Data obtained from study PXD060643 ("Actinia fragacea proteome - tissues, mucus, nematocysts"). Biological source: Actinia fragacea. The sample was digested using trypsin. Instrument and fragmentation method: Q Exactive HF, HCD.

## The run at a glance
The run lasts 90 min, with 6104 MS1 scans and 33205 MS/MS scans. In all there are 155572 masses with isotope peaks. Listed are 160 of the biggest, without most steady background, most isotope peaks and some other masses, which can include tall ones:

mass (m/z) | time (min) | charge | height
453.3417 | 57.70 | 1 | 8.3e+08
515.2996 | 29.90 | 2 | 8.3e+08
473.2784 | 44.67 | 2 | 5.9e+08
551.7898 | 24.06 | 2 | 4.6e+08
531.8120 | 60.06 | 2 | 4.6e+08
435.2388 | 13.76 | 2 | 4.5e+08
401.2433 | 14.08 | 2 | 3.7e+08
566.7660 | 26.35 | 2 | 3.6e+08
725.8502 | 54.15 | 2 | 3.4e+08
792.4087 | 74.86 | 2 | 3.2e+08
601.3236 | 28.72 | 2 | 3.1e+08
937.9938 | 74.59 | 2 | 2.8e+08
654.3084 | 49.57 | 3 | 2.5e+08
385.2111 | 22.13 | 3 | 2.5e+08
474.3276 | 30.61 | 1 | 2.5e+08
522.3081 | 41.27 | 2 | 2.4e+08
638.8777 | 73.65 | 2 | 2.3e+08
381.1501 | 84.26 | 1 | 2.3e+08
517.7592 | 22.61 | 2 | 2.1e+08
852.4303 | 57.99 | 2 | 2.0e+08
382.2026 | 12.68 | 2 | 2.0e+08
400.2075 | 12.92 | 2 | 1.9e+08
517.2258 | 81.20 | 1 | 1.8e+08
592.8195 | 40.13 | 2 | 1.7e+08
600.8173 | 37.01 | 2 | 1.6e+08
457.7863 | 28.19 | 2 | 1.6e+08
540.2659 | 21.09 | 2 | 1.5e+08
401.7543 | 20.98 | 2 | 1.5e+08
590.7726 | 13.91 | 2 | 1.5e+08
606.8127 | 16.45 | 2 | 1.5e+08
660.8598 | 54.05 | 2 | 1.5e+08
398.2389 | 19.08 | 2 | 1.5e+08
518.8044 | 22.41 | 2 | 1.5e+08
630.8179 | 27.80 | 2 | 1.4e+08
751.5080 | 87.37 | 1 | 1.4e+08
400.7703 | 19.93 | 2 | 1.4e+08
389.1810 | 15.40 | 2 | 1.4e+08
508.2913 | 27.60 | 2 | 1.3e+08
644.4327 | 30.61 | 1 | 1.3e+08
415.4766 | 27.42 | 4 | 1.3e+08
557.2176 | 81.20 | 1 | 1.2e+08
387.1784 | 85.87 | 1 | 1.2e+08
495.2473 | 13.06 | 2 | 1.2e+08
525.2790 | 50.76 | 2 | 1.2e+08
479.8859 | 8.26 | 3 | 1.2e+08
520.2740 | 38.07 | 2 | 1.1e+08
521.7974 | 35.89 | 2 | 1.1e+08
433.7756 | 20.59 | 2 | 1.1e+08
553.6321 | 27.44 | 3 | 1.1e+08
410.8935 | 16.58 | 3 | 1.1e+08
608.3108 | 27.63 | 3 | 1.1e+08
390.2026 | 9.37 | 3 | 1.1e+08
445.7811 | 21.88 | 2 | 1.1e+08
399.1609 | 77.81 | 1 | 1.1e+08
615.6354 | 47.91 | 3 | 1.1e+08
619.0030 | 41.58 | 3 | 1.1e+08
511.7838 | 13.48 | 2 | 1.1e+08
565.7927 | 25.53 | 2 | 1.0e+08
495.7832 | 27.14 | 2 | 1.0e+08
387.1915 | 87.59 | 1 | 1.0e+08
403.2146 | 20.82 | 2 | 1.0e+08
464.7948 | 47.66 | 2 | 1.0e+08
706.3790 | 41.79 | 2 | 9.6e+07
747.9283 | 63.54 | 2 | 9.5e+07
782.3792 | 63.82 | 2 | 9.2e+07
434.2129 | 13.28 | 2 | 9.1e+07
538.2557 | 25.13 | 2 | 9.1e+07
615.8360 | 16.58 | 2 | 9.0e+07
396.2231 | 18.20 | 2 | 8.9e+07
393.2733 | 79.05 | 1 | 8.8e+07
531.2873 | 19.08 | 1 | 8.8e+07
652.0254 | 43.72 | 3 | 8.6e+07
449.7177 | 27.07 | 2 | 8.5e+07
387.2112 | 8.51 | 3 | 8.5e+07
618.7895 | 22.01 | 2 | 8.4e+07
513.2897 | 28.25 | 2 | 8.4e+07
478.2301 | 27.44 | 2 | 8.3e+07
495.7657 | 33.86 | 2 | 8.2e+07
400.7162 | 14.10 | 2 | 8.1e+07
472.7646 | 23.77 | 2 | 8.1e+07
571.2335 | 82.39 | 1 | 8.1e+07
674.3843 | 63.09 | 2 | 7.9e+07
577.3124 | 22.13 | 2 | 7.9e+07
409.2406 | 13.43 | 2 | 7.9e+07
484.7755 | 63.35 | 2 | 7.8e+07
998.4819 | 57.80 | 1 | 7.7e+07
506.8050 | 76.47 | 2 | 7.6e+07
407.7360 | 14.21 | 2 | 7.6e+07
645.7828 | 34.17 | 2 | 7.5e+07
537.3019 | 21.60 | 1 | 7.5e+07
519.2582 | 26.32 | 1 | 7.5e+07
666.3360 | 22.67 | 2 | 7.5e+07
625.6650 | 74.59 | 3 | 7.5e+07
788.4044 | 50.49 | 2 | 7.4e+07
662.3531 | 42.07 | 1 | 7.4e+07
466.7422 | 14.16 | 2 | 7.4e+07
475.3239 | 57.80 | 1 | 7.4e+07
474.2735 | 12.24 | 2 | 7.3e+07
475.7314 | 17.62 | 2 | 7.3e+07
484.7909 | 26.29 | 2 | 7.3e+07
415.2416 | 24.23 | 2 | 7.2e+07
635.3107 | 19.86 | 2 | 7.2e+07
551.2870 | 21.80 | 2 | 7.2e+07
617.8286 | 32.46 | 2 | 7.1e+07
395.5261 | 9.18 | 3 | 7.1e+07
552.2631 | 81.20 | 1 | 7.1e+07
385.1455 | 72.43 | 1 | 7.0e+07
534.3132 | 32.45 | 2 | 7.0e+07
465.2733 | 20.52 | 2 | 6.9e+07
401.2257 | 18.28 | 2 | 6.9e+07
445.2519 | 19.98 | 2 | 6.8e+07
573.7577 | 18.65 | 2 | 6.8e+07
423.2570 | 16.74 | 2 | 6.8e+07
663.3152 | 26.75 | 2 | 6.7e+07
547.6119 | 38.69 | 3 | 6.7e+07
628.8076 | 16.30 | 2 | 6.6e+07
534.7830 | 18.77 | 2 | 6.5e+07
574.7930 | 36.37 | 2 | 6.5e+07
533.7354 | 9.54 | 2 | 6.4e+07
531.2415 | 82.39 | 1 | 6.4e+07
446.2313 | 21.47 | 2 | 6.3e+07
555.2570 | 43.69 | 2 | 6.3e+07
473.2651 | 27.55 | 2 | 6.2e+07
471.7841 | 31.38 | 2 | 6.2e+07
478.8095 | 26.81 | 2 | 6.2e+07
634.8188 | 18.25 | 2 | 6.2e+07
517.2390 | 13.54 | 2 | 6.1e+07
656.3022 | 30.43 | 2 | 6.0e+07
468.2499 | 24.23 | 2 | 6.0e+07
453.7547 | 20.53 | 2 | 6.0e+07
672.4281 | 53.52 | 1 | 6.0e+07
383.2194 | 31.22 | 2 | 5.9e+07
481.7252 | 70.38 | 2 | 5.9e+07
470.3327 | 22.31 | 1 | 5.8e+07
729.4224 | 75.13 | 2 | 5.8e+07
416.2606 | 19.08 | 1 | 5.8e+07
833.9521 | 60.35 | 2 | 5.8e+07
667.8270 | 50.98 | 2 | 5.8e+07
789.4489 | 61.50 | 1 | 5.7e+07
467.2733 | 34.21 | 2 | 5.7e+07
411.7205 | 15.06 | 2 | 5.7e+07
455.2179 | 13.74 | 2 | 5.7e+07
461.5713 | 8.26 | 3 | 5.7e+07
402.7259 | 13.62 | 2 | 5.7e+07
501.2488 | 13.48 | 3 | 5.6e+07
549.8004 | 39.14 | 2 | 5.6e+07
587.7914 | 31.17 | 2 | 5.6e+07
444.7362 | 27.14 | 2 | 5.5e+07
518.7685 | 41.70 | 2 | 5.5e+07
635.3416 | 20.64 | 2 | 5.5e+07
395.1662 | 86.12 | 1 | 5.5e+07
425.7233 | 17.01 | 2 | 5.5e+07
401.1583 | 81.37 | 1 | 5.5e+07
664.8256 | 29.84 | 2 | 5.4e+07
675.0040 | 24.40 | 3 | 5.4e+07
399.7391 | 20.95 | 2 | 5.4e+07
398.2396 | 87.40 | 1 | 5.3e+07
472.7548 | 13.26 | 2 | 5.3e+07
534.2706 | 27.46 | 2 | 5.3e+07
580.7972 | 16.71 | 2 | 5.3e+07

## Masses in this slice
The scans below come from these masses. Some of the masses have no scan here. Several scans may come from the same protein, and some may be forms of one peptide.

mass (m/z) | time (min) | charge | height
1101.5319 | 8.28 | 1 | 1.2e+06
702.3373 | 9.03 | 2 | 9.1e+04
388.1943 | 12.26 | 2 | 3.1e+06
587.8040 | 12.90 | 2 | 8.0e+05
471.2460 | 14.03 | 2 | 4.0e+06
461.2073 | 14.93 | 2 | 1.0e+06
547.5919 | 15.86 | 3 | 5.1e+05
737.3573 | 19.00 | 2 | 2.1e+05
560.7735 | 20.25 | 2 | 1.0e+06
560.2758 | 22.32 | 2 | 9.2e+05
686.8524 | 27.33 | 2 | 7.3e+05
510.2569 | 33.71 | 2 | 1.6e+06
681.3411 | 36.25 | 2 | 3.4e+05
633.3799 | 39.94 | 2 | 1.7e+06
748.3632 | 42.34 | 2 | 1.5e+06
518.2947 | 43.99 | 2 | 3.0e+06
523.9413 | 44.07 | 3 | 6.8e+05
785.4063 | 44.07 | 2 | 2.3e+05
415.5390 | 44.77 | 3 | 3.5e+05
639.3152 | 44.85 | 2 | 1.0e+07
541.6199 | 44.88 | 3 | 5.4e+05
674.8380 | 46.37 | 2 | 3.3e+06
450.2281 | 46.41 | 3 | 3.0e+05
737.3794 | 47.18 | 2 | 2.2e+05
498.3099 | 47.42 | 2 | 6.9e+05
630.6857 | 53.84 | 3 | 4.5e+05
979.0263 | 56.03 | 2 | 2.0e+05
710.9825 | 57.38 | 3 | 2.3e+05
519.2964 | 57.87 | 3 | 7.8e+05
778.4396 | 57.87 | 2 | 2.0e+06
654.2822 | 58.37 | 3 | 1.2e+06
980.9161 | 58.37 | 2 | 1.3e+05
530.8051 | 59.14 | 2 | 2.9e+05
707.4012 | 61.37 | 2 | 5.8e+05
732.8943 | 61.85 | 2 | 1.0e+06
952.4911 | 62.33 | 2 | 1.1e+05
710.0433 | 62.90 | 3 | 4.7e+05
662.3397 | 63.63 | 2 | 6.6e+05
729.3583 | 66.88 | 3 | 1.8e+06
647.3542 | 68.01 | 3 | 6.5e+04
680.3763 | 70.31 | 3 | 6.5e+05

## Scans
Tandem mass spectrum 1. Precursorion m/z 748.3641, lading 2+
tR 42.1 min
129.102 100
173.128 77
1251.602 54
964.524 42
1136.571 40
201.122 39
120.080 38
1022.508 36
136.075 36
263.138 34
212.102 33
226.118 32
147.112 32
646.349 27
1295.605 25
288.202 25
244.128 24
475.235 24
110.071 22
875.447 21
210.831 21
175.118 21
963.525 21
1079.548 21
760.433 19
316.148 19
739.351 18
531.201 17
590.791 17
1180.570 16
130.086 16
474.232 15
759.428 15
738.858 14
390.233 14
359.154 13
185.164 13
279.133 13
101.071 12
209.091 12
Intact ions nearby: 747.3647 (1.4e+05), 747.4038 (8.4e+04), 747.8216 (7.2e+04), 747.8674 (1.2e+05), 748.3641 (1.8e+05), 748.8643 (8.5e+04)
First choice: SLDSAFEQLDKDK
Chance of being right: 0.99
Source protein: Calcium-binding protein LPS1-alpha-like (LOC116299632, A0A6P8IDD9, Actinia tenebrosa)
What each peak is: 101.071: Imm-Q, 120.080: Imm-F, 129.102: y(1)-H2O, 130.086: y(1)-NH3, 147.112: y(1), 173.128: a(2), 201.122: b(2), 244.128: y(2)-H2O, 316.148: b(3), 359.154: internal DKD, 390.233: y(3), 590.791: y(10)²⁺, 739.351: precursor-H2O²⁺, 875.447: y(7), 1022.508: y(8), 1180.570: y(10), 1295.605: y(11)

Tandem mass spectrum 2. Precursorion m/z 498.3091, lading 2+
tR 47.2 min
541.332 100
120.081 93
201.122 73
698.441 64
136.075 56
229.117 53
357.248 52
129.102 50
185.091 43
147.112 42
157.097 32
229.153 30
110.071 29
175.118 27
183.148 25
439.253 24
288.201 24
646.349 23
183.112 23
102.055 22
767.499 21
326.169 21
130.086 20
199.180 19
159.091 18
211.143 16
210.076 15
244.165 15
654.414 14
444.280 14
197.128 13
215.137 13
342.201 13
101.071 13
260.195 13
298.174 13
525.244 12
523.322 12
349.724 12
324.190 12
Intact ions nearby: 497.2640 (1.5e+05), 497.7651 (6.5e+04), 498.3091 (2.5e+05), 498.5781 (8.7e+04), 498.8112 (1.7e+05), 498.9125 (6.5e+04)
First choice: EVLIPSPLK
Chance of being right: 0.99
Source protein: Dynein heavy chain 6, axonemal-like (LOC116298823, A0A6P8I5N4, Actinia tenebrosa)
What each peak is: 102.055: a(1), 129.102: y(1)-H2O, 130.086: y(1)-NH3, 147.112: y(1), 201.122: a(2), 229.117: b(2), 260.195: y(2), 298.174: internal IPS, 324.190: b(3)-H2O, 342.201: b(3), 357.248: y(3), 444.280: y(4), 523.322: y(5)-H2O, 541.332: y(5), 654.414: y(6), 767.499: y(7)

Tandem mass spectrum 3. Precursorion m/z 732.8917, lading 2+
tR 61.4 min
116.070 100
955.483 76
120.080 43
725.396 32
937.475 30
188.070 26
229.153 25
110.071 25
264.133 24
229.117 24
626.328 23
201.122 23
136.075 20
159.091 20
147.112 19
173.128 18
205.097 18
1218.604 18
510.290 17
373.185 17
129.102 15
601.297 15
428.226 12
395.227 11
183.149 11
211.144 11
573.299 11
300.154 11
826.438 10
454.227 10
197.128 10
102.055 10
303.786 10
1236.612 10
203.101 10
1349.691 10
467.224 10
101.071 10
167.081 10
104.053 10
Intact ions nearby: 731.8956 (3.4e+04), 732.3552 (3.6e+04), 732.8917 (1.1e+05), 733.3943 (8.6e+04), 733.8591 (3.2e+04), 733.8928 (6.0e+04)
First choice: VEFIHVTEPPSLP
Chance of being right: 0.99
Source protein: Uncharacterized protein LOC116290039 (LOC116290039, A0A6P8H8X8, Actinia tenebrosa)
What each peak is: 102.055: Imm-E, 110.071: Imm-H, 116.070: y(1), 120.080: Imm-F, 201.122: a(2), 211.144: y(2)-H2O, 229.117: b(2), 229.153: y(2), 395.227: y(4)-H2O, 467.224: internal HVTE, 510.290: y(5), 626.328: b(5), 725.396: b(6), 826.438: b(7), 937.475: b(8)-H2O, 955.483: b(8), 1218.604: b(11)-H2O, 1236.612: b(11), 1349.691: b(12)

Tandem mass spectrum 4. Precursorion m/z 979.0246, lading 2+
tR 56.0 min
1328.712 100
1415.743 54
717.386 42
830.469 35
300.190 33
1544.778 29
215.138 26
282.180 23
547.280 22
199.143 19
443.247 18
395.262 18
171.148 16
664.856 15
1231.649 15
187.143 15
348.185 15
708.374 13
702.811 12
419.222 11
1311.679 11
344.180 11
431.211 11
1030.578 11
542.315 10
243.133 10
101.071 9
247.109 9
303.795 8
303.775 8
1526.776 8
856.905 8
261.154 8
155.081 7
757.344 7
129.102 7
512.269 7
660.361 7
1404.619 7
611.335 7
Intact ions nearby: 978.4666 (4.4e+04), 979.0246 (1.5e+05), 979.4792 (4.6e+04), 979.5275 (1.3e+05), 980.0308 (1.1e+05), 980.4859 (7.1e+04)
First choice: VVTLESPSNSILGLQASNK
Chance of being right: 0.90
Source protein: NudC domain-containing protein 1 (LOC116296445, A0A6P8I5Q9, Actinia tenebrosa)
What each peak is: 101.071: Imm-Q, 129.102: y(1)-H2O, 171.148: a(2), 187.143: internal TL-CO, 199.143: b(2), 215.138: internal TL, 243.133: internal LE, 261.154: y(2), 282.180: b(3)-H2O, 300.190: b(3), 344.180: internal TLE, 348.185: y(3), 395.262: b(4)-H2O, 419.222: y(4), 431.211: internal TLES, 443.247: internal VTLE, 542.315: b(5), 547.280: y(5), 611.335: b(6)-H2O, 660.361: y(6), 664.856: y(13)²⁺, 708.374: y(14)²⁺, 717.386: y(7), 830.469: y(8), 1030.578: y(10), 1231.649: y(12), 1311.679: y(13)-NH3, 1328.712: y(13), 1415.743: y(14), 1526.776: y(15)-H2O, 1544.778: y(15)

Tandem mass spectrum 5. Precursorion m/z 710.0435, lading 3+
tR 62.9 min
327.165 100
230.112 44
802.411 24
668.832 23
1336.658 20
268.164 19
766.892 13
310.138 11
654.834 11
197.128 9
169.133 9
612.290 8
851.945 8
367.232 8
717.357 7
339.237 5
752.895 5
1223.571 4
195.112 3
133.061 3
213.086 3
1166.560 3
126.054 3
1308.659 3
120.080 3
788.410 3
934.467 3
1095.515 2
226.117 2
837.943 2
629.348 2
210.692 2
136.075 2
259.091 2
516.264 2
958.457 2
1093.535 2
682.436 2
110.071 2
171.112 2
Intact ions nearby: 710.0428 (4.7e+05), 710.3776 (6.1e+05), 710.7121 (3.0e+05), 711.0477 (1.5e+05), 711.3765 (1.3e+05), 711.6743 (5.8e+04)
First choice: GSVSDYVLHHAGIPVAVVPPN
Chance of being right: 0.99
Source protein: Uncharacterized protein LOC116290039 (LOC116290039, A0A6P8H8X8, Actinia tenebrosa)
What each peak is: 110.071: Imm-H, 133.061: y(1), 136.075: Imm-Y, 169.133: internal PV-CO, 171.112: internal GI, 195.112: internal PP, 197.128: internal PV, 213.086: y(2)-NH3, 226.117: b(3)-H2O, 230.112: y(2), 268.164: internal GIP, 310.138: y(3)-NH3, 327.165: y(3), 367.232: internal GIPV, 612.290: b(12)²⁺, 668.832: b(13)²⁺, 717.357: b(14)²⁺, 766.892: b(15)²⁺, 802.411: b(16)²⁺, 851.945: b(17)²⁺, 958.457: b(9), 1095.515: b(10), 1166.560: b(11), 1223.571: b(12), 1308.659: a(13), 1336.658: b(13)

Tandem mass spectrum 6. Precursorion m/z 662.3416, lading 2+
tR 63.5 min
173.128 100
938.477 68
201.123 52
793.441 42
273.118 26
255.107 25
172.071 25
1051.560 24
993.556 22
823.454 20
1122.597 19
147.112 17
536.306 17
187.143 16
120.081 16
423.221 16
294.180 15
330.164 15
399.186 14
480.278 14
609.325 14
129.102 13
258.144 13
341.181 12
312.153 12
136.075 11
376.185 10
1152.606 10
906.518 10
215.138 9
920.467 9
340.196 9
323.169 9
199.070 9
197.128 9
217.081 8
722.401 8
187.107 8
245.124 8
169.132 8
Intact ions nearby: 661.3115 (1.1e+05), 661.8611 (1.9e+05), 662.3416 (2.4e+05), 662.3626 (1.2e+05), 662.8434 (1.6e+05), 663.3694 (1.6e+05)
First choice: GNTIDTLESVFK
Chance of being right: 0.99
Source protein: NudC domain-containing protein 1 (LOC116296445, A0A6P8I5Q9, Actinia tenebrosa)
What each peak is: 120.081: Imm-F, 129.102: y(1)-H2O, 147.112: y(1), 172.071: b(2), 245.124: a(3), 255.107: b(3)-H2O, 273.118: b(3), 294.180: y(2), 312.153: internal TID-H2O, 330.164: internal TID, 480.278: y(4), 609.325: y(5), 722.401: y(6), 823.454: y(7), 920.467: y(8)-H2O, 938.477: y(8), 1051.560: y(9), 1152.606: y(10)

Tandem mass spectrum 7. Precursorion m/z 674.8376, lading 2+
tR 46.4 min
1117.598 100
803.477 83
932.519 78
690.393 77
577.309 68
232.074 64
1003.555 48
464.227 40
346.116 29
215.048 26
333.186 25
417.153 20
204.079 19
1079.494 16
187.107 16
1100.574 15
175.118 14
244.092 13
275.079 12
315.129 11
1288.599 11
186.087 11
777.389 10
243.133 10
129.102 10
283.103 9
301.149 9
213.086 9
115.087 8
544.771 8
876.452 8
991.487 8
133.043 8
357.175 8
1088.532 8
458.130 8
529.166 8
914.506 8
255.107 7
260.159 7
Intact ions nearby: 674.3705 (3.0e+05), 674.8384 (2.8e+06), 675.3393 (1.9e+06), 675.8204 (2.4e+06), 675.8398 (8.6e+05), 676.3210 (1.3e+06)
First choice: AC(+57.02)NAELIIMGTR
Chance of being right: 0.99
Source protein: Uncharacterized protein LOC116290039 (LOC116290039, A0A6P8H8X8, Actinia tenebrosa)
What each peak is: 133.043: Imm-C(cam), 175.118: y(1), 186.087: internal NA, 204.079: a(2), 232.074: b(2), 243.133: internal EL, 275.079: internal C(+57.02)N, 315.129: internal NAE, 333.186: y(3), 346.116: b(3), 417.153: b(4), 464.227: y(4), 529.166: b(5)-NH3, 577.309: y(5), 690.393: y(6), 803.477: y(7), 914.506: y(8)-H2O, 932.519: y(8), 1003.555: y(9), 1100.574: y(10)-NH3, 1117.598: y(10)

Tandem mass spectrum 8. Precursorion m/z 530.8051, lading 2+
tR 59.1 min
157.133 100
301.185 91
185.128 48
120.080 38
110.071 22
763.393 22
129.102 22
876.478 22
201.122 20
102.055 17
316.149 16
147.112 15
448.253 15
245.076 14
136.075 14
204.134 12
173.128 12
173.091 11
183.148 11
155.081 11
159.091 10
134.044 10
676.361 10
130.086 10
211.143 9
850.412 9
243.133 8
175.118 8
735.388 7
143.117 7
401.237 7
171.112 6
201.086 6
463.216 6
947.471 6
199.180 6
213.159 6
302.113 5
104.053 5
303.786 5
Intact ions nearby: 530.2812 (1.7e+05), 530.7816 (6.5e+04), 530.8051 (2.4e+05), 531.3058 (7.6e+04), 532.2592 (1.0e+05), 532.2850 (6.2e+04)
First choice: AILSDLFPGK
Chance of being right: 0.99
Source protein: Dynein heavy chain 6, axonemal-like (LOC116298823, A0A6P8I5N4, Actinia tenebrosa)
What each peak is: 120.080: Imm-F, 129.102: y(1)-H2O, 130.086: y(1)-NH3, 147.112: y(1), 155.081: internal PG, 157.133: a(2), 173.128: internal LS-CO, 185.128: b(2), 201.122: internal LS, 204.134: y(2), 301.185: y(3), 316.149: internal LSD, 448.253: y(4), 463.216: internal SDLF, 676.361: y(6), 763.393: y(7), 876.478: y(8)

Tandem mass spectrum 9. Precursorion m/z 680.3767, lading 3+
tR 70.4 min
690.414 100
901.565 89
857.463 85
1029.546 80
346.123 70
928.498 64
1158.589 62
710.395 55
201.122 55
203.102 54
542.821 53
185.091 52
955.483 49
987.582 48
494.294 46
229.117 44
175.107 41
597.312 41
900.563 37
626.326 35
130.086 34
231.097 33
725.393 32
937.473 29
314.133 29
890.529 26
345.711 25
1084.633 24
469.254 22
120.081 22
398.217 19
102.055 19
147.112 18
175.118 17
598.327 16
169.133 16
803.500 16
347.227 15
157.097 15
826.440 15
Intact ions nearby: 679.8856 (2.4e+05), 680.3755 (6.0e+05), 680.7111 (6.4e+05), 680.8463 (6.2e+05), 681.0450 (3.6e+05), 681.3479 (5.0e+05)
Compared with scan 3, the neutral mass is about 574.34 Da heavier. Shared peaks include scan 3's b(2), b(5), b(6), b(7) and b(8). Shifted by that mass: that scan's y(1) to 690.414 (y(6) here), y(2) to 803.500 (y(7) here), y(5) to 1084.633 (y(10) here).
First choice: VEFIHVTEPPSLPVFSLK
Chance of being right: 0.99
Source protein: Uncharacterized protein LOC116290039 (LOC116290039, A0A6P8H8X8, Actinia tenebrosa)
What each peak is: 102.055: Imm-E, 120.081: Imm-F, 130.086: y(1)-NH3, 147.112: y(1), 157.097: internal PS-CO, 185.091: internal PS, 201.122: a(2), 229.117: b(2), 231.097: internal TE, 345.711: y(6)²⁺, 347.227: y(3), 398.217: internal FIH, 494.294: y(4), 542.821: y(10)²⁺, 626.326: b(5), 690.414: y(6), 725.393: b(6), 803.500: y(7), 826.440: b(7), 890.529: y(8), 937.473: b(8)-H2O, 955.483: b(8), 987.582: y(9), 1084.633: y(10)
Probably co-isolated: TTETAFLQFFR (2+), giving 175.118: y(1), 203.102: b(2), 469.254: y(3), 597.312: y(4), 710.395: y(5), 857.463: y(6), 928.498: y(7), 1029.546: y(8), 1158.589: y(9)

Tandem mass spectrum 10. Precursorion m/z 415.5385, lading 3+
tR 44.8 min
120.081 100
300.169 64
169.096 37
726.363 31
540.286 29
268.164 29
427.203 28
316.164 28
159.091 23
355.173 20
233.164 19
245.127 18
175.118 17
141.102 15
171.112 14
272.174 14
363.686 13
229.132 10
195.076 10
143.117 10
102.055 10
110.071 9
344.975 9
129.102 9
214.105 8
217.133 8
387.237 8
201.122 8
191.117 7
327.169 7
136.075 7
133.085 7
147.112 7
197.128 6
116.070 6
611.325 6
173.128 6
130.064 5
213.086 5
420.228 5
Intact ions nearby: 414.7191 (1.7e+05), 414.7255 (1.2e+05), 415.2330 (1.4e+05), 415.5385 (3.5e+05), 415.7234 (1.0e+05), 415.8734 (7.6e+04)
First choice: EEFIWLHDR
Chance of being right: 0.99
Source protein: Sorting nexin (LOC116301225, A0A6P8IHR3, Actinia tenebrosa)
What each peak is: 102.055: a(1), 110.071: Imm-H, 120.081: Imm-F, 159.091: Imm-W, 175.118: y(1), 214.105: y(3)²⁺, 272.174: internal IW-CO, 300.169: internal IW, 355.173: y(5)-NH3²⁺, 363.686: y(5)²⁺, 420.228: y(6)²⁺, 427.203: y(3), 540.286: y(4), 726.363: y(5)

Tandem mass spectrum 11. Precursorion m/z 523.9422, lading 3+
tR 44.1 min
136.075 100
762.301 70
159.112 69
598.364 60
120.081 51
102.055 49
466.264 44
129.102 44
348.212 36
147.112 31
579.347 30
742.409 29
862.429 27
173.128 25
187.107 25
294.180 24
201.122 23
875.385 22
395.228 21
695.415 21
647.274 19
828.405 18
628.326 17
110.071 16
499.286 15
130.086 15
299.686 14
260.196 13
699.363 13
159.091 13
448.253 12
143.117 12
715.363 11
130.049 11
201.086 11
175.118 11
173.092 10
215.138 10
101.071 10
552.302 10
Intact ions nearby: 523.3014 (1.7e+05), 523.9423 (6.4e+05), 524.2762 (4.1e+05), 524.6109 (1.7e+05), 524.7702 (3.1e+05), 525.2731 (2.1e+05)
First choice: KQELEAEYLATFK
Chance of being right: 0.99
Source protein: Sorting nexin (LOC116301225, A0A6P8IHR3, Actinia tenebrosa)
What each peak is: 101.071: Imm-Q, 102.055: Imm-E, 120.081: b(2)-H2O²⁺, 129.102: y(1)-H2O, 130.086: y(1)-NH3, 136.075: Imm-Y, 147.112: y(1), 294.180: y(2), 395.228: y(3), 448.253: y(4)-H2O, 466.264: y(4), 499.286: b(4), 579.347: y(5), 628.326: b(5), 699.363: b(6), 742.409: y(6), 828.405: b(7)

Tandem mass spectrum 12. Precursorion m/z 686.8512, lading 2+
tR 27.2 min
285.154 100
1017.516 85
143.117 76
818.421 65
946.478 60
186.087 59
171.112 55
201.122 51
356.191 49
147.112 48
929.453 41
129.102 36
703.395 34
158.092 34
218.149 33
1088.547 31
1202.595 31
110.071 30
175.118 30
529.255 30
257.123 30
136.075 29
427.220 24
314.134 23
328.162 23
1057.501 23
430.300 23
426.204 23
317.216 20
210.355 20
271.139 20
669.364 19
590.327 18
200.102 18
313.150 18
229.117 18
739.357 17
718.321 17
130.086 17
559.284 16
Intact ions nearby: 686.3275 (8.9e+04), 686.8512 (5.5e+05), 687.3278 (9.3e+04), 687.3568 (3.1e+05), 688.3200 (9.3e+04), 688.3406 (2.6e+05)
First choice: AVNAAQDSADLVAK
Chance of being right: 0.90
Source protein: T-complex protein 1 subunit alpha (LOC116288248, A0A6P8H3E5, Actinia tenebrosa)
What each peak is: 129.102: y(1)-H2O, 130.086: y(1)-NH3, 143.117: a(2), 147.112: y(1), 158.092: internal NA-CO, 171.112: b(2), 186.087: internal NA, 200.102: internal AQ, 201.122: y(2)-NH3, 218.149: y(2), 229.117: internal DL, 257.123: internal NAA, 271.139: internal AAQ, 285.154: b(3), 317.216: y(3), 356.191: b(4), 430.300: y(4), 703.395: y(7), 818.421: y(8), 929.453: y(9)-NH3, 946.478: y(9), 1017.516: y(10), 1088.547: y(11), 1202.595: y(12)

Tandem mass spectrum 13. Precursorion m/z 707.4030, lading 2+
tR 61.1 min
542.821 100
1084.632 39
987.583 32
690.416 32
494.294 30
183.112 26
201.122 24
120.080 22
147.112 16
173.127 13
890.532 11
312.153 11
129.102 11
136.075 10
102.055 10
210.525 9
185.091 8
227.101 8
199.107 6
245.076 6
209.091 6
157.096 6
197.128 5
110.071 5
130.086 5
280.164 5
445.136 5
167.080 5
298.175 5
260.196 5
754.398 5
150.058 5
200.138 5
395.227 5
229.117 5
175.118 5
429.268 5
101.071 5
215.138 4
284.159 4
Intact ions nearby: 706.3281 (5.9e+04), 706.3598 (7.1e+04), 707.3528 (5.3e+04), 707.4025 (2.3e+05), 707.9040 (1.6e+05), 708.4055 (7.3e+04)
Against scan 9, the neutral mass is about 625.32 Da lighter. Recurring here: that scan's y(1), y(4), y(6), y(8), y(9), y(10) and y(10)²⁺. Shifted by that mass: scan 9's b(7) to 201.122 (b(2) here).
First choice: VTEPPSLPVFSLK
Chance of being right: 0.99
Source protein: Uncharacterized protein LOC116290039 (LOC116290039, A0A6P8H8X8, Actinia tenebrosa)
What each peak is: 102.055: Imm-E, 120.080: Imm-F, 129.102: y(1)-H2O, 130.086: y(1)-NH3, 147.112: y(1), 157.096: internal PS-CO, 167.080: internal PS-H2O, 173.127: a(2), 183.112: b(2)-H2O, 185.091: internal PS, 197.128: internal PV, 199.107: internal EP-CO, 201.122: b(2), 209.091: internal EP-H2O, 227.101: internal EP, 260.196: y(2), 280.164: internal PSL-H2O, 298.175: internal PSL, 312.153: b(3)-H2O, 395.227: internal PPSL, 494.294: y(4), 542.821: y(10)²⁺, 690.416: y(6), 890.532: y(8), 987.583: y(9), 1084.632: y(10)

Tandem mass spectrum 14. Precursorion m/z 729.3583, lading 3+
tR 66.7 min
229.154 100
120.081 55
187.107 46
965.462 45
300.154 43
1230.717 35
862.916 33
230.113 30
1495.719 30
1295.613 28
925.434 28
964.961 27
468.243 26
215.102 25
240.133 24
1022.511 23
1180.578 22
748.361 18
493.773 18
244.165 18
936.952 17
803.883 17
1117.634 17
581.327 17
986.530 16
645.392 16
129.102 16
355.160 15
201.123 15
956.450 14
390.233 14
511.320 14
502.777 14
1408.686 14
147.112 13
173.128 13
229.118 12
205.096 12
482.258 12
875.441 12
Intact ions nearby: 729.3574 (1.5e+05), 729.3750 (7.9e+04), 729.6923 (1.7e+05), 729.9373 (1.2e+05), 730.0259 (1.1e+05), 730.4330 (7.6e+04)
Against scan 1, the neutral mass is about 690.34 Da heavier. Recurring here: that scan's y(1), y(3), y(7), y(8), y(10) and y(11).
First choice: GSIGFTQSLDSAFEQLDKDK
Chance of being right: 0.99
Source protein: Calcium-binding protein LPS1-alpha-like (LOC116299632, A0A6P8IDD9, Actinia tenebrosa)
What each peak is: 120.081: Imm-F, 129.102: y(1)-H2O, 147.112: y(1), 173.128: internal SI-CO, 187.107: y(3)-NH3²⁺, 201.123: internal SI, 205.096: internal GF, 229.118: internal LD, 230.113: internal TQ, 240.133: b(3)-H2O, 390.233: y(3), 748.361: y(13)²⁺, 803.883: y(14)-NH3²⁺, 862.916: y(15)²⁺, 875.441: y(7), 956.450: y(17)-NH3²⁺, 964.961: y(17)²⁺, 965.462: y(17)²⁺ iso1, 1022.511: y(8), 1180.578: y(10), 1295.613: y(11), 1408.686: y(12), 1495.719: y(13)

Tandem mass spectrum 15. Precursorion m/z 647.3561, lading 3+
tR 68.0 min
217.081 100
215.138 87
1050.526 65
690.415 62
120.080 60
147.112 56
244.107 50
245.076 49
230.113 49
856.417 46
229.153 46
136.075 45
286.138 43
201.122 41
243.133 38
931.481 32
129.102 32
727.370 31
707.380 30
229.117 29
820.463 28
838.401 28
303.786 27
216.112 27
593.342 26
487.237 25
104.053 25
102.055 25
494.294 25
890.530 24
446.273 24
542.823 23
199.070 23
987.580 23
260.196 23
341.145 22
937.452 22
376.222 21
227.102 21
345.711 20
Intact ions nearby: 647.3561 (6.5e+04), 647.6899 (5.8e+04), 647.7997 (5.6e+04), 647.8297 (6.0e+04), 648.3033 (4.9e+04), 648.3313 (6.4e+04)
Against scan 9, the neutral mass is about 99.06 Da lighter. Shared peaks include scan 9's y(1), y(4), y(6), y(6)²⁺, y(8), y(9) and y(10)²⁺. Moved by the same mass: that scan's b(7) to 727.370 (b(6) here), b(8) to 856.417 (b(7) here).
First choice: EFIHVTEPPSLPVFSLK
Chance of being right: 0.99
Source protein: Uncharacterized protein LOC116290039 (LOC116290039, A0A6P8H8X8, Actinia tenebrosa)
What each peak is: 102.055: a(1), 120.080: Imm-F, 129.102: y(1)-H2O, 147.112: y(1), 260.196: y(2), 345.711: y(6)²⁺, 494.294: y(4), 542.823: y(10)²⁺, 690.415: y(6), 727.370: b(6), 838.401: b(7)-H2O, 856.417: b(7), 890.530: y(8), 987.580: y(9), 1050.526: b(9)

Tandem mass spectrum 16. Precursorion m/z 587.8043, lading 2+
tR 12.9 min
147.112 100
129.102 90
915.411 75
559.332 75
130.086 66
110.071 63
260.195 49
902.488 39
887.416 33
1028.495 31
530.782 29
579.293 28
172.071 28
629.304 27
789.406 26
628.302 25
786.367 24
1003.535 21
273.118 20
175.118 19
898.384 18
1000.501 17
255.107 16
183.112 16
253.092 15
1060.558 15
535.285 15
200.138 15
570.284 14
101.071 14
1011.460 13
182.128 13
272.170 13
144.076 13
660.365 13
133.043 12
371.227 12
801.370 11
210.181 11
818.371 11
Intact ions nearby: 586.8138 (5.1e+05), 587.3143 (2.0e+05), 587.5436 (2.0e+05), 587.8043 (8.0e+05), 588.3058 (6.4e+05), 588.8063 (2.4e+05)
First choice: none found

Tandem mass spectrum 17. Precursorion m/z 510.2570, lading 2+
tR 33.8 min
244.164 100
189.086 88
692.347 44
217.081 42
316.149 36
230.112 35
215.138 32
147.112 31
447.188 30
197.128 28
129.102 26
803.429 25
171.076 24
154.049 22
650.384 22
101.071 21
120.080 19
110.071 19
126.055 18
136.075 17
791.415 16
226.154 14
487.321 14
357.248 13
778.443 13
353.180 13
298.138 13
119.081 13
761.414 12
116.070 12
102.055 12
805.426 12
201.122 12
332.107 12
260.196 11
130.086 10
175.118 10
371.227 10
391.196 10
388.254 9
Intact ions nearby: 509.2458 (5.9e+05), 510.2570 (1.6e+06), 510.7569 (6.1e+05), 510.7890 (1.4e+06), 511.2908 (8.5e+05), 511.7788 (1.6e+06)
First choice: TDDSGRLQK
Chance of being right: 0.95
Source protein: Calcium-binding protein LPS1-alpha-like (LOC116299632, A0A6P8IDD9, Actinia tenebrosa)
What each peak is: 101.071: Imm-Q, 129.102: y(1)-H2O, 130.086: y(1)-NH3, 147.112: y(1), 189.086: a(2), 217.081: b(2), 332.107: b(3), 371.227: y(3)-NH3, 388.254: y(3), 803.429: y(7)

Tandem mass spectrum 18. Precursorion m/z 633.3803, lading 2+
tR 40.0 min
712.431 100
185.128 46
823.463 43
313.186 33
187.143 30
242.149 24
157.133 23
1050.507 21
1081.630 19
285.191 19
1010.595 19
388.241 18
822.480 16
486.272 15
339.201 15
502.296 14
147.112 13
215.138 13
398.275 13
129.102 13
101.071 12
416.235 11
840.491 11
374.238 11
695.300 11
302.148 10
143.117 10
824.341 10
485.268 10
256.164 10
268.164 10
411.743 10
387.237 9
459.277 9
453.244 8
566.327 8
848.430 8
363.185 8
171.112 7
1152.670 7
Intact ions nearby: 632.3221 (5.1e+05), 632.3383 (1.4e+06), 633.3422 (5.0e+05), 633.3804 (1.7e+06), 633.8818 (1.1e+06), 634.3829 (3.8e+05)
First choice: IAAGIQPIQNLK
Chance of being right: 0.99
Source protein: Maleylacetoacetate isomerase-like (LOC116296398, A0A6P8I5L9, Actinia tenebrosa)
What each peak is: 101.071: Imm-Q, 129.102: y(1)-H2O, 143.117: internal GI-CO, 147.112: y(1), 157.133: a(2), 171.112: internal GI, 185.128: b(2), 242.149: internal IQ, 256.164: b(3), 285.191: a(4), 313.186: b(4), 339.201: internal IQP, 374.238: y(3), 453.244: internal PIQN, 485.268: y(4)-NH3, 502.296: y(4), 566.327: internal PIQNL, 712.431: y(6), 823.463: y(7)-NH3, 840.491: y(7), 1010.595: y(9), 1081.630: y(10), 1152.670: y(11)

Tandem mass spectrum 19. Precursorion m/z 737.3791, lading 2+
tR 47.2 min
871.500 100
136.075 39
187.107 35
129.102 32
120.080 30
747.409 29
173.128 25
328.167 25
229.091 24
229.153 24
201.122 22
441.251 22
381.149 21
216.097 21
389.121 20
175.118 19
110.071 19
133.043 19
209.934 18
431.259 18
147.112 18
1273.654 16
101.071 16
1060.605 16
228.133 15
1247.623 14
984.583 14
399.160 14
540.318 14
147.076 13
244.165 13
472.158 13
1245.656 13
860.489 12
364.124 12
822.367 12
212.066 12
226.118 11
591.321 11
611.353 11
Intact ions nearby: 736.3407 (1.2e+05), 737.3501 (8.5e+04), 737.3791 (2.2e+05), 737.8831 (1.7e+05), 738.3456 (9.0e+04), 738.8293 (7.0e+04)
First choice: NNC(+57.02)TIPMVIVANK
Chance of being right: 0.99
Source protein: Ras-like protein rasG (LOC116291898, A0A6P8HJE7, Actinia tenebrosa)
What each peak is: 129.102: y(1)-H2O, 133.043: Imm-C(cam), 147.112: y(1), 212.066: b(2)-NH3, 229.091: b(2), 328.167: internal PMV, 389.121: b(3), 431.259: y(4), 441.251: internal IPMV, 472.158: b(4)-H2O, 540.318: internal PMVIV, 611.353: internal PMVIVA, 871.500: y(8), 984.583: y(9), 1245.656: y(11)

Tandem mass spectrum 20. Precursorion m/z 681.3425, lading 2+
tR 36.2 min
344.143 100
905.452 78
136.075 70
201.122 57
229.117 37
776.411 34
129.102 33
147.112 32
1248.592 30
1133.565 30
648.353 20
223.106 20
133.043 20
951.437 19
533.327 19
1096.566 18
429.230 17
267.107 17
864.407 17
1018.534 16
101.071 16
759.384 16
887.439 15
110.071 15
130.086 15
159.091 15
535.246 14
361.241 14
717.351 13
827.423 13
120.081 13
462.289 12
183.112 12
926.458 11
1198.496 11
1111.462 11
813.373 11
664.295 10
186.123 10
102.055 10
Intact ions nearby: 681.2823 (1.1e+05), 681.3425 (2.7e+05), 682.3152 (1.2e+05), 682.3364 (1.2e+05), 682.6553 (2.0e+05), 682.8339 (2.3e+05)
First choice: IDDIEQDATTIK
Chance of being right: 0.99
Source protein: Dynein heavy chain 6, axonemal-like (LOC116298823, A0A6P8I5N4, Actinia tenebrosa)
What each peak is: 101.071: Imm-Q, 102.055: Imm-E, 129.102: y(1)-H2O, 130.086: y(1)-NH3, 147.112: y(1), 201.122: a(2), 229.117: b(2), 344.143: b(3), 361.241: y(3), 462.289: y(4), 533.327: y(5), 648.353: y(6), 759.384: y(7)-NH3, 776.411: y(7), 887.439: y(8)-H2O, 905.452: y(8), 1018.534: y(9), 1133.565: y(10), 1248.592: y(11)

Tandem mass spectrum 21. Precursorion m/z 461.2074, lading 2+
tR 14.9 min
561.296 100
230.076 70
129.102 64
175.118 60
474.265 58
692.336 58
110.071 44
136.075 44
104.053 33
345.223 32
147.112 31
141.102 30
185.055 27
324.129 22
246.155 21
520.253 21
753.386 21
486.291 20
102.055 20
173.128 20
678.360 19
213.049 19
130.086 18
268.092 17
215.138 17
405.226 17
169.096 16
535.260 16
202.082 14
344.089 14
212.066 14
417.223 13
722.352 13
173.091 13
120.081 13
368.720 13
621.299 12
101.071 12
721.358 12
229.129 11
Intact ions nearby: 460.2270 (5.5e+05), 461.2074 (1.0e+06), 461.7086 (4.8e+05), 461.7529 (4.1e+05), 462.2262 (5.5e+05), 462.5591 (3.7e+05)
First choice: DNMSEVAR
Chance of being right: 0.99
Source protein: Sorting nexin (LOC116301225, A0A6P8IHR3, Actinia tenebrosa)
What each peak is: 102.055: Imm-E, 104.053: Imm-M, 175.118: y(1), 202.082: a(2), 212.066: b(2)-H2O, 213.049: b(2)-NH3, 229.129: y(2)-NH3, 230.076: b(2), 246.155: y(2), 344.089: b(3)-NH3, 345.223: y(3), 474.265: y(4), 561.296: y(5), 692.336: y(6)

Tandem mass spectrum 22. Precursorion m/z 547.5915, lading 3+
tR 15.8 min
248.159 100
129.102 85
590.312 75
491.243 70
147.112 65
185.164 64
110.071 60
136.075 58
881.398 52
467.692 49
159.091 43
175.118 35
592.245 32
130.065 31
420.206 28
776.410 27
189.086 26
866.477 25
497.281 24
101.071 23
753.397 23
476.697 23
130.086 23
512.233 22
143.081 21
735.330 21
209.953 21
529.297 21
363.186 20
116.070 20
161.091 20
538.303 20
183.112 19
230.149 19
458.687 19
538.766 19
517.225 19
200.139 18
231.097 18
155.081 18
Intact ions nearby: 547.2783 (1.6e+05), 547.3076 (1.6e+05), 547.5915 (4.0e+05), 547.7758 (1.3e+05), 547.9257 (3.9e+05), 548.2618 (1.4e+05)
First choice: STEHHWSSVVAGDTK
Chance of being right: 0.99
Source protein: NudC domain-containing protein 1 (LOC116296445, A0A6P8I5Q9, Actinia tenebrosa)
What each peak is: 110.071: Imm-H, 116.070: y(2)-NH3²⁺, 129.102: y(1)-H2O, 130.086: y(1)-NH3, 147.112: y(1), 159.091: Imm-W, 161.091: a(2), 189.086: b(2), 230.149: y(2)-H2O, 231.097: internal TE, 248.159: y(2), 363.186: y(3), 420.206: y(4), 467.692: b(8)-H2O²⁺, 476.697: b(8)²⁺, 491.243: y(5), 517.225: b(9)-H2O²⁺, 590.312: y(6), 592.245: b(5), 776.410: y(8)

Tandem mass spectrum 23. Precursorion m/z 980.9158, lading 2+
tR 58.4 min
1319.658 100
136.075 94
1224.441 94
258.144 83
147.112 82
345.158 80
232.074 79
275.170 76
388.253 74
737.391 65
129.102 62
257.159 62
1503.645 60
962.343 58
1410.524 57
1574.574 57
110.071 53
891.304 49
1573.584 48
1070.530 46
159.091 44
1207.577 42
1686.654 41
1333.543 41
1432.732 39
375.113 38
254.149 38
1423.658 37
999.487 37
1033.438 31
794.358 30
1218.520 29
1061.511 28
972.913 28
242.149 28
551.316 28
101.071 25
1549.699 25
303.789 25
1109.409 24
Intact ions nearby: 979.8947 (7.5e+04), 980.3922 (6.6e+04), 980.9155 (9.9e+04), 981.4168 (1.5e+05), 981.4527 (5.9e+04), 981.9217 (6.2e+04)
First choice: DGSDYSEHAFDWYLQK
Chance of being right: 0.99
Source protein: Uncharacterized protein LOC116290039 (LOC116290039, A0A6P8H8X8, Actinia tenebrosa)
What each peak is: 101.071: Imm-Q, 110.071: Imm-H, 129.102: y(1)-H2O, 136.075: Imm-Y, 147.112: y(1), 159.091: Imm-W, 242.149: internal LQ, 257.159: y(2)-H2O, 258.144: y(2)-NH3, 275.170: y(2), 375.113: b(4), 388.253: y(3), 551.316: y(4), 737.391: y(5), 891.304: b(8), 962.343: b(9), 999.487: y(7), 1070.530: y(8), 1109.409: b(10), 1207.577: y(9), 1224.441: b(11), 1410.524: b(12), 1423.658: y(11), 1573.584: b(13), 1686.654: b(14)

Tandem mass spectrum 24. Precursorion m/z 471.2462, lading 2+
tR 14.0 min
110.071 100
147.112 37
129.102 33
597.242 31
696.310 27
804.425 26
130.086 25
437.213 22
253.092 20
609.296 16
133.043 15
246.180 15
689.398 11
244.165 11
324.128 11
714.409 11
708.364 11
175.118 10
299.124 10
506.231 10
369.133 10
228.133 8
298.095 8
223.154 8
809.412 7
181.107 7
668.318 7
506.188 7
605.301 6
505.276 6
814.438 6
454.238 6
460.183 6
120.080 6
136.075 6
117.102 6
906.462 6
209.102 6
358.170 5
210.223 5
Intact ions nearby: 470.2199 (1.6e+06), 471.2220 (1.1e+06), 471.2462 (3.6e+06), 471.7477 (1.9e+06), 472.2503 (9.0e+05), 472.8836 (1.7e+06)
First choice: HDAIC(+57.02)VVK
Chance of being right: 0.99
Source protein: T-complex protein 1 subunit alpha (LOC116288248, A0A6P8H3E5, Actinia tenebrosa)
What each peak is: 110.071: Imm-H, 129.102: y(1)-H2O, 130.086: y(1)-NH3, 133.043: Imm-C(cam), 147.112: y(1), 246.180: y(2), 253.092: b(2), 299.124: b(5)²⁺, 324.128: b(3), 437.213: b(4), 460.183: internal DAIC(+57.02), 505.276: y(4), 597.242: b(5), 668.318: a(6), 689.398: y(6), 696.310: b(6), 804.425: y(7)

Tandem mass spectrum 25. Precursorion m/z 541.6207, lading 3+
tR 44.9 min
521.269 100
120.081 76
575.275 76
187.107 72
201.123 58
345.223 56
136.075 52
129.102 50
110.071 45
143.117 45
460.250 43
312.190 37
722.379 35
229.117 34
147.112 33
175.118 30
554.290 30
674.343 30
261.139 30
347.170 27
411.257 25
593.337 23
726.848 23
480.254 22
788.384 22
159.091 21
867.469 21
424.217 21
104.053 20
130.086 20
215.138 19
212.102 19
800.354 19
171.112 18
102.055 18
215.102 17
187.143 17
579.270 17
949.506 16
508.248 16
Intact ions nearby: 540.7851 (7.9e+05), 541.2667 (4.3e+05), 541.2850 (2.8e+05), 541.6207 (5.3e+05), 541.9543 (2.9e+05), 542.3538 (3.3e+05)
First choice: IQEHLTLNVDDLGR
Chance of being right: 0.99
Source protein: T-complex protein 1 subunit alpha (LOC116288248, A0A6P8H3E5, Actinia tenebrosa)
What each peak is: 102.055: Imm-E, 110.071: Imm-H, 175.118: y(1), 345.223: y(3), 460.250: y(4), 480.254: a(4), 508.248: b(4), 575.275: y(5), 674.343: y(6), 722.379: b(6), 788.384: y(7), 949.506: b(8)

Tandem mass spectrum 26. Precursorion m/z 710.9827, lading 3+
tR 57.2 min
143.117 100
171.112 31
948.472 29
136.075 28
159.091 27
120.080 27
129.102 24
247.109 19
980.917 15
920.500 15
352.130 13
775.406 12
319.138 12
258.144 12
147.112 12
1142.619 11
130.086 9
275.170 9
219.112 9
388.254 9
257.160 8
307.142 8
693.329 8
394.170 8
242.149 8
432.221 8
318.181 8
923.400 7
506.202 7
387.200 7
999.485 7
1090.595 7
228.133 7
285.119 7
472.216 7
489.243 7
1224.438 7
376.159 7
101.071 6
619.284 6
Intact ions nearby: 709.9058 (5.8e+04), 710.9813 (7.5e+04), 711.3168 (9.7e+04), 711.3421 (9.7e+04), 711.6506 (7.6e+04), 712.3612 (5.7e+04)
Relative to scan 23, this peptide measures about 170.11 Da heavier. Shared peaks include that scan's y(1), y(2), y(3) and y(7).
First choice: AVDGSDYSEHAFDWYLQK
Chance of being right: 0.90
Source protein: Uncharacterized protein LOC116290039 (LOC116290039, A0A6P8H8X8, Actinia tenebrosa)
What each peak is: 101.071: Imm-Q, 120.080: Imm-F, 129.102: y(1)-H2O, 130.086: y(1)-NH3, 136.075: Imm-Y, 143.117: a(2), 147.112: y(1), 159.091: Imm-W, 171.112: b(2), 219.112: internal AF, 242.149: internal LQ, 257.160: y(2)-H2O, 258.144: a(3), 275.170: y(2), 388.254: y(3), 923.400: y(15)²⁺, 980.917: y(16)²⁺, 999.485: y(7)

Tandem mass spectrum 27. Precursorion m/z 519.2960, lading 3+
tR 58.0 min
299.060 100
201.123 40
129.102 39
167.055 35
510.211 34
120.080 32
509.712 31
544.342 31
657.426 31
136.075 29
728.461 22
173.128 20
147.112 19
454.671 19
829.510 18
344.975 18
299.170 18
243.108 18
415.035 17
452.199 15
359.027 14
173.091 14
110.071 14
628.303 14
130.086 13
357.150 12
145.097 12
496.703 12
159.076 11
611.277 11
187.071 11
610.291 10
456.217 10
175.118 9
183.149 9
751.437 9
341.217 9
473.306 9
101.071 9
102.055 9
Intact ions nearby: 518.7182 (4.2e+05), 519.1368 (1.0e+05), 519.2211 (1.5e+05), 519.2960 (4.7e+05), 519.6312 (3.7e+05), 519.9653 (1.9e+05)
First choice: NQNVTAVTAIANIVK
Chance of being right: 0.99
Source protein: T-complex protein 1 subunit alpha (LOC116288248, A0A6P8H3E5, Actinia tenebrosa)
What each peak is: 101.071: Imm-Q, 129.102: y(1)-H2O, 130.086: y(1)-NH3, 147.112: y(1), 243.108: b(2), 299.170: internal IAN, 357.150: b(3), 456.217: b(4), 473.306: y(4), 544.342: y(5), 610.291: b(6)-H2O, 611.277: b(6)-NH3, 628.303: b(6), 657.426: y(6), 728.461: y(7), 829.510: y(8)

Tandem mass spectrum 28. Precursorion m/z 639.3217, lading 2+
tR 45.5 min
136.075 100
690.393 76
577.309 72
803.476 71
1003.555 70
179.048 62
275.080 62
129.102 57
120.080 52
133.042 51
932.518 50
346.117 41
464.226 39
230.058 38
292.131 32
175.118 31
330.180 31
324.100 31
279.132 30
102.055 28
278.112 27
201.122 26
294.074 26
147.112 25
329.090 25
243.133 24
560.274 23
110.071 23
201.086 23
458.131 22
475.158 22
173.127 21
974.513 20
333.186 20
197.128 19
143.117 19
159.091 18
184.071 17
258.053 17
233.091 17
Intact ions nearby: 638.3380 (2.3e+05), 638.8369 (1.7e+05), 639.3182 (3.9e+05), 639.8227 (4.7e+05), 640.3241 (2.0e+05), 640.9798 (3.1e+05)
Compared with scan 7, the neutral mass is about 71.03 Da lighter. Recurring here: that scan's y(1), y(3), y(4), y(5), y(6), y(7), y(8) and y(9). Moved by the same mass: that scan's b(3) to 275.080 (b(2) here), b(4) to 346.117 (b(3) here).
First choice: C(+57.02)NAELIIMGTR
Chance of being right: 0.99
Source protein: Uncharacterized protein LOC116290039 (LOC116290039, A0A6P8H8X8, Actinia tenebrosa)
What each peak is: 102.055: Imm-E, 133.042: a(1), 175.118: y(1), 201.086: internal AE, 243.133: internal EL, 258.053: b(2)-NH3, 275.080: b(2), 329.090: b(3)-NH3, 333.186: y(3), 346.117: b(3), 458.131: b(4)-NH3, 464.226: y(4), 475.158: b(4), 577.309: y(5), 690.393: y(6), 803.476: y(7), 932.518: y(8), 1003.555: y(9)

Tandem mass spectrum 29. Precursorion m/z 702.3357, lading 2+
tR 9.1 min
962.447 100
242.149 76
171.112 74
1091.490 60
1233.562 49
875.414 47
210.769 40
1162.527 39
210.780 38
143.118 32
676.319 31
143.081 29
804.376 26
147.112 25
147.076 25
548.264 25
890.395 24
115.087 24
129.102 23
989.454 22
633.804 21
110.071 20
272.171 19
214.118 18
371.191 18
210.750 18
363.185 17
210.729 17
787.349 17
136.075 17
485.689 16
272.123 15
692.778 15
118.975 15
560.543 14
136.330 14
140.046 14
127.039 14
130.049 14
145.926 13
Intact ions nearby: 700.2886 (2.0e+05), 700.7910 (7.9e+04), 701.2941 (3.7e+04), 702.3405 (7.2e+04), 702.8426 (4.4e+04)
First choice: VAAAESAQQNASEK
Chance of being right: 0.90
Source protein: Sorting nexin (LOC116301225, A0A6P8IHR3, Actinia tenebrosa)
What each peak is: 115.087: internal AA-CO, 129.102: y(1)-H2O, 143.081: internal AA, 143.118: a(2), 147.112: y(1), 171.112: b(2), 214.118: internal AAA, 242.149: b(3), 272.123: internal AAE, 363.185: y(3), 548.264: y(5), 676.319: y(6), 787.349: y(7)-NH3, 804.376: y(7), 875.414: y(8), 962.447: y(9), 1091.490: y(10), 1162.527: y(11), 1233.562: y(12)

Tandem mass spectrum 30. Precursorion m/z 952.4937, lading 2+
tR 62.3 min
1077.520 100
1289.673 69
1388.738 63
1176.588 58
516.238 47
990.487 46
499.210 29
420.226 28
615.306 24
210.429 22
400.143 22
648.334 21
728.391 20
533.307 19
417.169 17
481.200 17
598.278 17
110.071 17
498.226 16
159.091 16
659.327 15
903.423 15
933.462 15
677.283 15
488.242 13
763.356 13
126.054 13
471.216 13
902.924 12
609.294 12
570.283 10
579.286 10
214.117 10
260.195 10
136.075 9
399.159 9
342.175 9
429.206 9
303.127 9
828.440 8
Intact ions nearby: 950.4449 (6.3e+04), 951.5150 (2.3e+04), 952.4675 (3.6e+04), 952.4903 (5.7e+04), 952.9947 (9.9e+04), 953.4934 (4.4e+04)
First choice: SSGANVVLVSGGIDDLC(+57.02)LK
Chance of being right: 0.99
Source protein: T-complex protein 1 subunit alpha (LOC116288248, A0A6P8H3E5, Actinia tenebrosa)
What each peak is: 214.117: internal NV, 260.195: y(2), 303.127: b(4), 342.175: internal GANV, 399.159: b(5)-H2O, 400.143: b(5)-NH3, 417.169: b(5), 420.226: y(3), 488.242: a(6), 498.226: b(6)-H2O, 499.210: b(6)-NH3, 516.238: b(6), 533.307: y(4), 598.278: b(7)-NH3, 615.306: b(7), 648.334: y(5), 728.391: b(8), 763.356: y(6), 828.440: y(16)-NH3²⁺, 933.462: y(8), 990.487: y(9), 1077.520: y(10), 1176.588: y(11), 1289.673: y(12), 1388.738: y(13)

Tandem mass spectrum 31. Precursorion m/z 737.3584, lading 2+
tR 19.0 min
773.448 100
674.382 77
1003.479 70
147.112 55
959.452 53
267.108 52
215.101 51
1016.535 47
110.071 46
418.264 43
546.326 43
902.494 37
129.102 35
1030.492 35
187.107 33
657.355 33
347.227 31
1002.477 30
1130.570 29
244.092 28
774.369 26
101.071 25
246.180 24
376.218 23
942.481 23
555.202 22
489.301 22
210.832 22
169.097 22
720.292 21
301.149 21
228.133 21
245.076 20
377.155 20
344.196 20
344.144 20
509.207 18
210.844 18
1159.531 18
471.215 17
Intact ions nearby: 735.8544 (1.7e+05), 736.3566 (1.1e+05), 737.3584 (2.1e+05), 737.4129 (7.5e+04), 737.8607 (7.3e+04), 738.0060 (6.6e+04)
First choice: VDENNEVQQATVK
Chance of being right: 0.99
Source protein: NudC domain-containing protein 1 (LOC116296445, A0A6P8I5Q9, Actinia tenebrosa)
What each peak is: 101.071: Imm-Q, 129.102: y(1)-H2O, 147.112: y(1), 187.107: a(2), 215.101: b(2), 228.133: internal VQ, 244.092: internal EN, 245.076: internal DE, 246.180: y(2), 301.149: internal QAT, 344.144: b(3), 347.227: y(3), 418.264: y(4), 471.215: internal NEVQ, 546.326: y(5), 555.202: b(5)-NH3, 657.355: y(6)-NH3, 674.382: y(6), 773.448: y(7), 902.494: y(8), 1016.535: y(9), 1130.570: y(10)

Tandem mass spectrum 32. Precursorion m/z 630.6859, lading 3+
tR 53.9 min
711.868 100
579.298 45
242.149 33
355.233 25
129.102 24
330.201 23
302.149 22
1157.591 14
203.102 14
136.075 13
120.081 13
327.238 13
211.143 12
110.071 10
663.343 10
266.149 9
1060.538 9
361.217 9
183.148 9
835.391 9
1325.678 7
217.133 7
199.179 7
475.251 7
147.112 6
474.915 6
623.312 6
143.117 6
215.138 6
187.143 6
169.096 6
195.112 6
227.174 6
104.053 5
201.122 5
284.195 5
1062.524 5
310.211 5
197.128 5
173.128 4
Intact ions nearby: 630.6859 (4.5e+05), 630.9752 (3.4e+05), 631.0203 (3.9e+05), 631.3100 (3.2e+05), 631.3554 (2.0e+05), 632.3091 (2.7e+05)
First choice: AGIIIPPAPPKPDFDVSR
Chance of being right: 0.99
Source protein: Sorting nexin (LOC116301225, A0A6P8IHR3, Actinia tenebrosa)
What each peak is: 120.081: Imm-F, 169.096: internal PA, 183.148: internal IP-CO, 195.112: internal PP, 199.179: internal II-CO, 211.143: internal IP, 227.174: internal II, 242.149: b(3), 266.149: internal PPA, 284.195: internal GII, 327.238: a(4), 355.233: b(4), 361.217: y(3), 579.298: y(10)²⁺, 623.312: y(5), 663.343: y(12)²⁺, 711.868: y(13)²⁺, 835.391: y(7), 1060.538: y(9), 1157.591: y(10), 1325.678: y(12)

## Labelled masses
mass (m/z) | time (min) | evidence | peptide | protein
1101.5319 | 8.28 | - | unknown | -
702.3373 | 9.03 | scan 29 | VAAAESAQQNASEK | Sorting nexin (A0A6P8IHR3)
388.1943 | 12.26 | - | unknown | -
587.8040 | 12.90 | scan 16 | unknown | -
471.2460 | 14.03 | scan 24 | HDAIC(+57.02)VVK | T-complex protein 1 subunit alpha (A0A6P8H3E5)
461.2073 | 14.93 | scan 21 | DNMSEVAR | Sorting nexin (A0A6P8IHR3)
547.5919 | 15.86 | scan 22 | STEHHWSSVVAGDTK | NudC domain-containing protein 1 (A0A6P8I5Q9)
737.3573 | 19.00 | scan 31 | VDENNEVQQATVK | NudC domain-containing protein 1 (A0A6P8I5Q9)
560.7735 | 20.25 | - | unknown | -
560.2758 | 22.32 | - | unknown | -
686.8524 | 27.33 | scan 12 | AVNAAQDSADLVAK | T-complex protein 1 subunit alpha (A0A6P8H3E5)
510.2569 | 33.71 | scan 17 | TDDSGRLQK | Calcium-binding protein LPS1-alpha-like (A0A6P8IDD9)
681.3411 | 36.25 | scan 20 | IDDIEQDATTIK | Dynein heavy chain 6, axonemal-like (A0A6P8I5N4)
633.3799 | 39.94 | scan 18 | IAAGIQPIQNLK | Maleylacetoacetate isomerase-like (A0A6P8I5L9)
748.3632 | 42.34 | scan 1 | SLDSAFEQLDKDK | Calcium-binding protein LPS1-alpha-like (A0A6P8IDD9)
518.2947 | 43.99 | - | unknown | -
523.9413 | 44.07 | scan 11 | KQELEAEYLATFK | Sorting nexin (A0A6P8IHR3)
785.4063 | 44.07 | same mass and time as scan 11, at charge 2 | KQELEAEYLATFK | Sorting nexin (A0A6P8IHR3)
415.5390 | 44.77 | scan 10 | EEFIWLHDR | Sorting nexin (A0A6P8IHR3)
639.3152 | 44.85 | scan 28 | C(+57.02)NAELIIMGTR | Uncharacterized protein LOC116290039 (A0A6P8H8X8)
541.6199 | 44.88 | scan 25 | IQEHLTLNVDDLGR | T-complex protein 1 subunit alpha (A0A6P8H3E5)
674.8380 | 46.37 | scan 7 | AC(+57.02)NAELIIMGTR | Uncharacterized protein LOC116290039 (A0A6P8H8X8)
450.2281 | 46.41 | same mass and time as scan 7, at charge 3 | AC(+57.02)NAELIIMGTR | Uncharacterized protein LOC116290039 (A0A6P8H8X8)
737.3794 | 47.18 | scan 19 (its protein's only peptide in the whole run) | NNC(+57.02)TIPMVIVANK | Ras-like protein rasG (A0A6P8HJE7) (rests on one peptide)
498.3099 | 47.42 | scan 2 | EVLIPSPLK | Dynein heavy chain 6, axonemal-like (A0A6P8I5N4)
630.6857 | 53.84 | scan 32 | AGIIIPPAPPKPDFDVSR | Sorting nexin (A0A6P8IHR3)
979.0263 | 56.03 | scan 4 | VVTLESPSNSILGLQASNK | NudC domain-containing protein 1 (A0A6P8I5Q9)
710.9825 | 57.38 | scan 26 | AVDGSDYSEHAFDWYLQK | Uncharacterized protein LOC116290039 (A0A6P8H8X8)
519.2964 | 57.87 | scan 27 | NQNVTAVTAIANIVK | T-complex protein 1 subunit alpha (A0A6P8H3E5)
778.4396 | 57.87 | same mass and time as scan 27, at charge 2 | NQNVTAVTAIANIVK | T-complex protein 1 subunit alpha (A0A6P8H3E5)
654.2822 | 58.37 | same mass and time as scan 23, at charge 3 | DGSDYSEHAFDWYLQK | Uncharacterized protein LOC116290039 (A0A6P8H8X8)
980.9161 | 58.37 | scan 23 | DGSDYSEHAFDWYLQK | Uncharacterized protein LOC116290039 (A0A6P8H8X8)
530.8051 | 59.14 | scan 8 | AILSDLFPGK | Dynein heavy chain 6, axonemal-like (A0A6P8I5N4)
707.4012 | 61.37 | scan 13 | VTEPPSLPVFSLK | Uncharacterized protein LOC116290039 (A0A6P8H8X8)
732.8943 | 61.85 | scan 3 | VEFIHVTEPPSLP | Uncharacterized protein LOC116290039 (A0A6P8H8X8)
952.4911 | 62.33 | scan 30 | SSGANVVLVSGGIDDLC(+57.02)LK | T-complex protein 1 subunit alpha (A0A6P8H3E5)
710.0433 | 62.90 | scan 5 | GSVSDYVLHHAGIPVAVVPPN | Uncharacterized protein LOC116290039 (A0A6P8H8X8)
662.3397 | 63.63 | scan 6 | GNTIDTLESVFK | NudC domain-containing protein 1 (A0A6P8I5Q9)
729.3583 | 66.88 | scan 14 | GSIGFTQSLDSAFEQLDKDK | Calcium-binding protein LPS1-alpha-like (A0A6P8IDD9)
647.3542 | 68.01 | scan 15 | EFIHVTEPPSLPVFSLK | Uncharacterized protein LOC116290039 (A0A6P8H8X8)
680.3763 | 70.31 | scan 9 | VEFIHVTEPPSLPVFSLK | Uncharacterized protein LOC116290039 (A0A6P8H8X8)

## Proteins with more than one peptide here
- Scans 1, 14 and 17: 3 peptides of Calcium-binding protein LPS1-alpha-like (LOC116299632, A0A6P8IDD9, Actinia tenebrosa). These scans cover residues 122-141 and 169-177 of its 453 residues.
- Scans 2, 8 and 20: 3 peptides of Dynein heavy chain 6, axonemal-like (LOC116298823, A0A6P8I5N4, Actinia tenebrosa). These scans cover residues 697-705, 760-771 and 1715-1724 of its 3889 residues.
- Scans 3, 5, 7, 9, 13, 15, 23, 26 and 28: 9 peptides of Uncharacterized protein LOC116290039 (LOC116290039, A0A6P8H8X8, Actinia tenebrosa). These scans cover residues 13-30, 38-55, 114-125 and 136-156 of its 156 residues.
- Scans 4, 6, 22 and 31: 4 peptides of NudC domain-containing protein 1 (LOC116296445, A0A6P8I5Q9, Actinia tenebrosa). These scans cover residues 79-103, 371-385 and 558-576 of its 593 residues.
- Scans 10, 11, 21, 29 and 32: 5 peptides of Sorting nexin (LOC116301225, A0A6P8IHR3, Actinia tenebrosa). These scans cover residues 68-76, 84-101, 123-135, 334-347 and 349-356 of its 402 residues.
- Scans 12, 24, 25, 27 and 30: 5 peptides of T-complex protein 1 subunit alpha (LOC116288248, A0A6P8H3E5, Actinia tenebrosa). These scans cover residues 25-39, 138-151, 286-304, 399-406 and 459-472 of its 559 residues.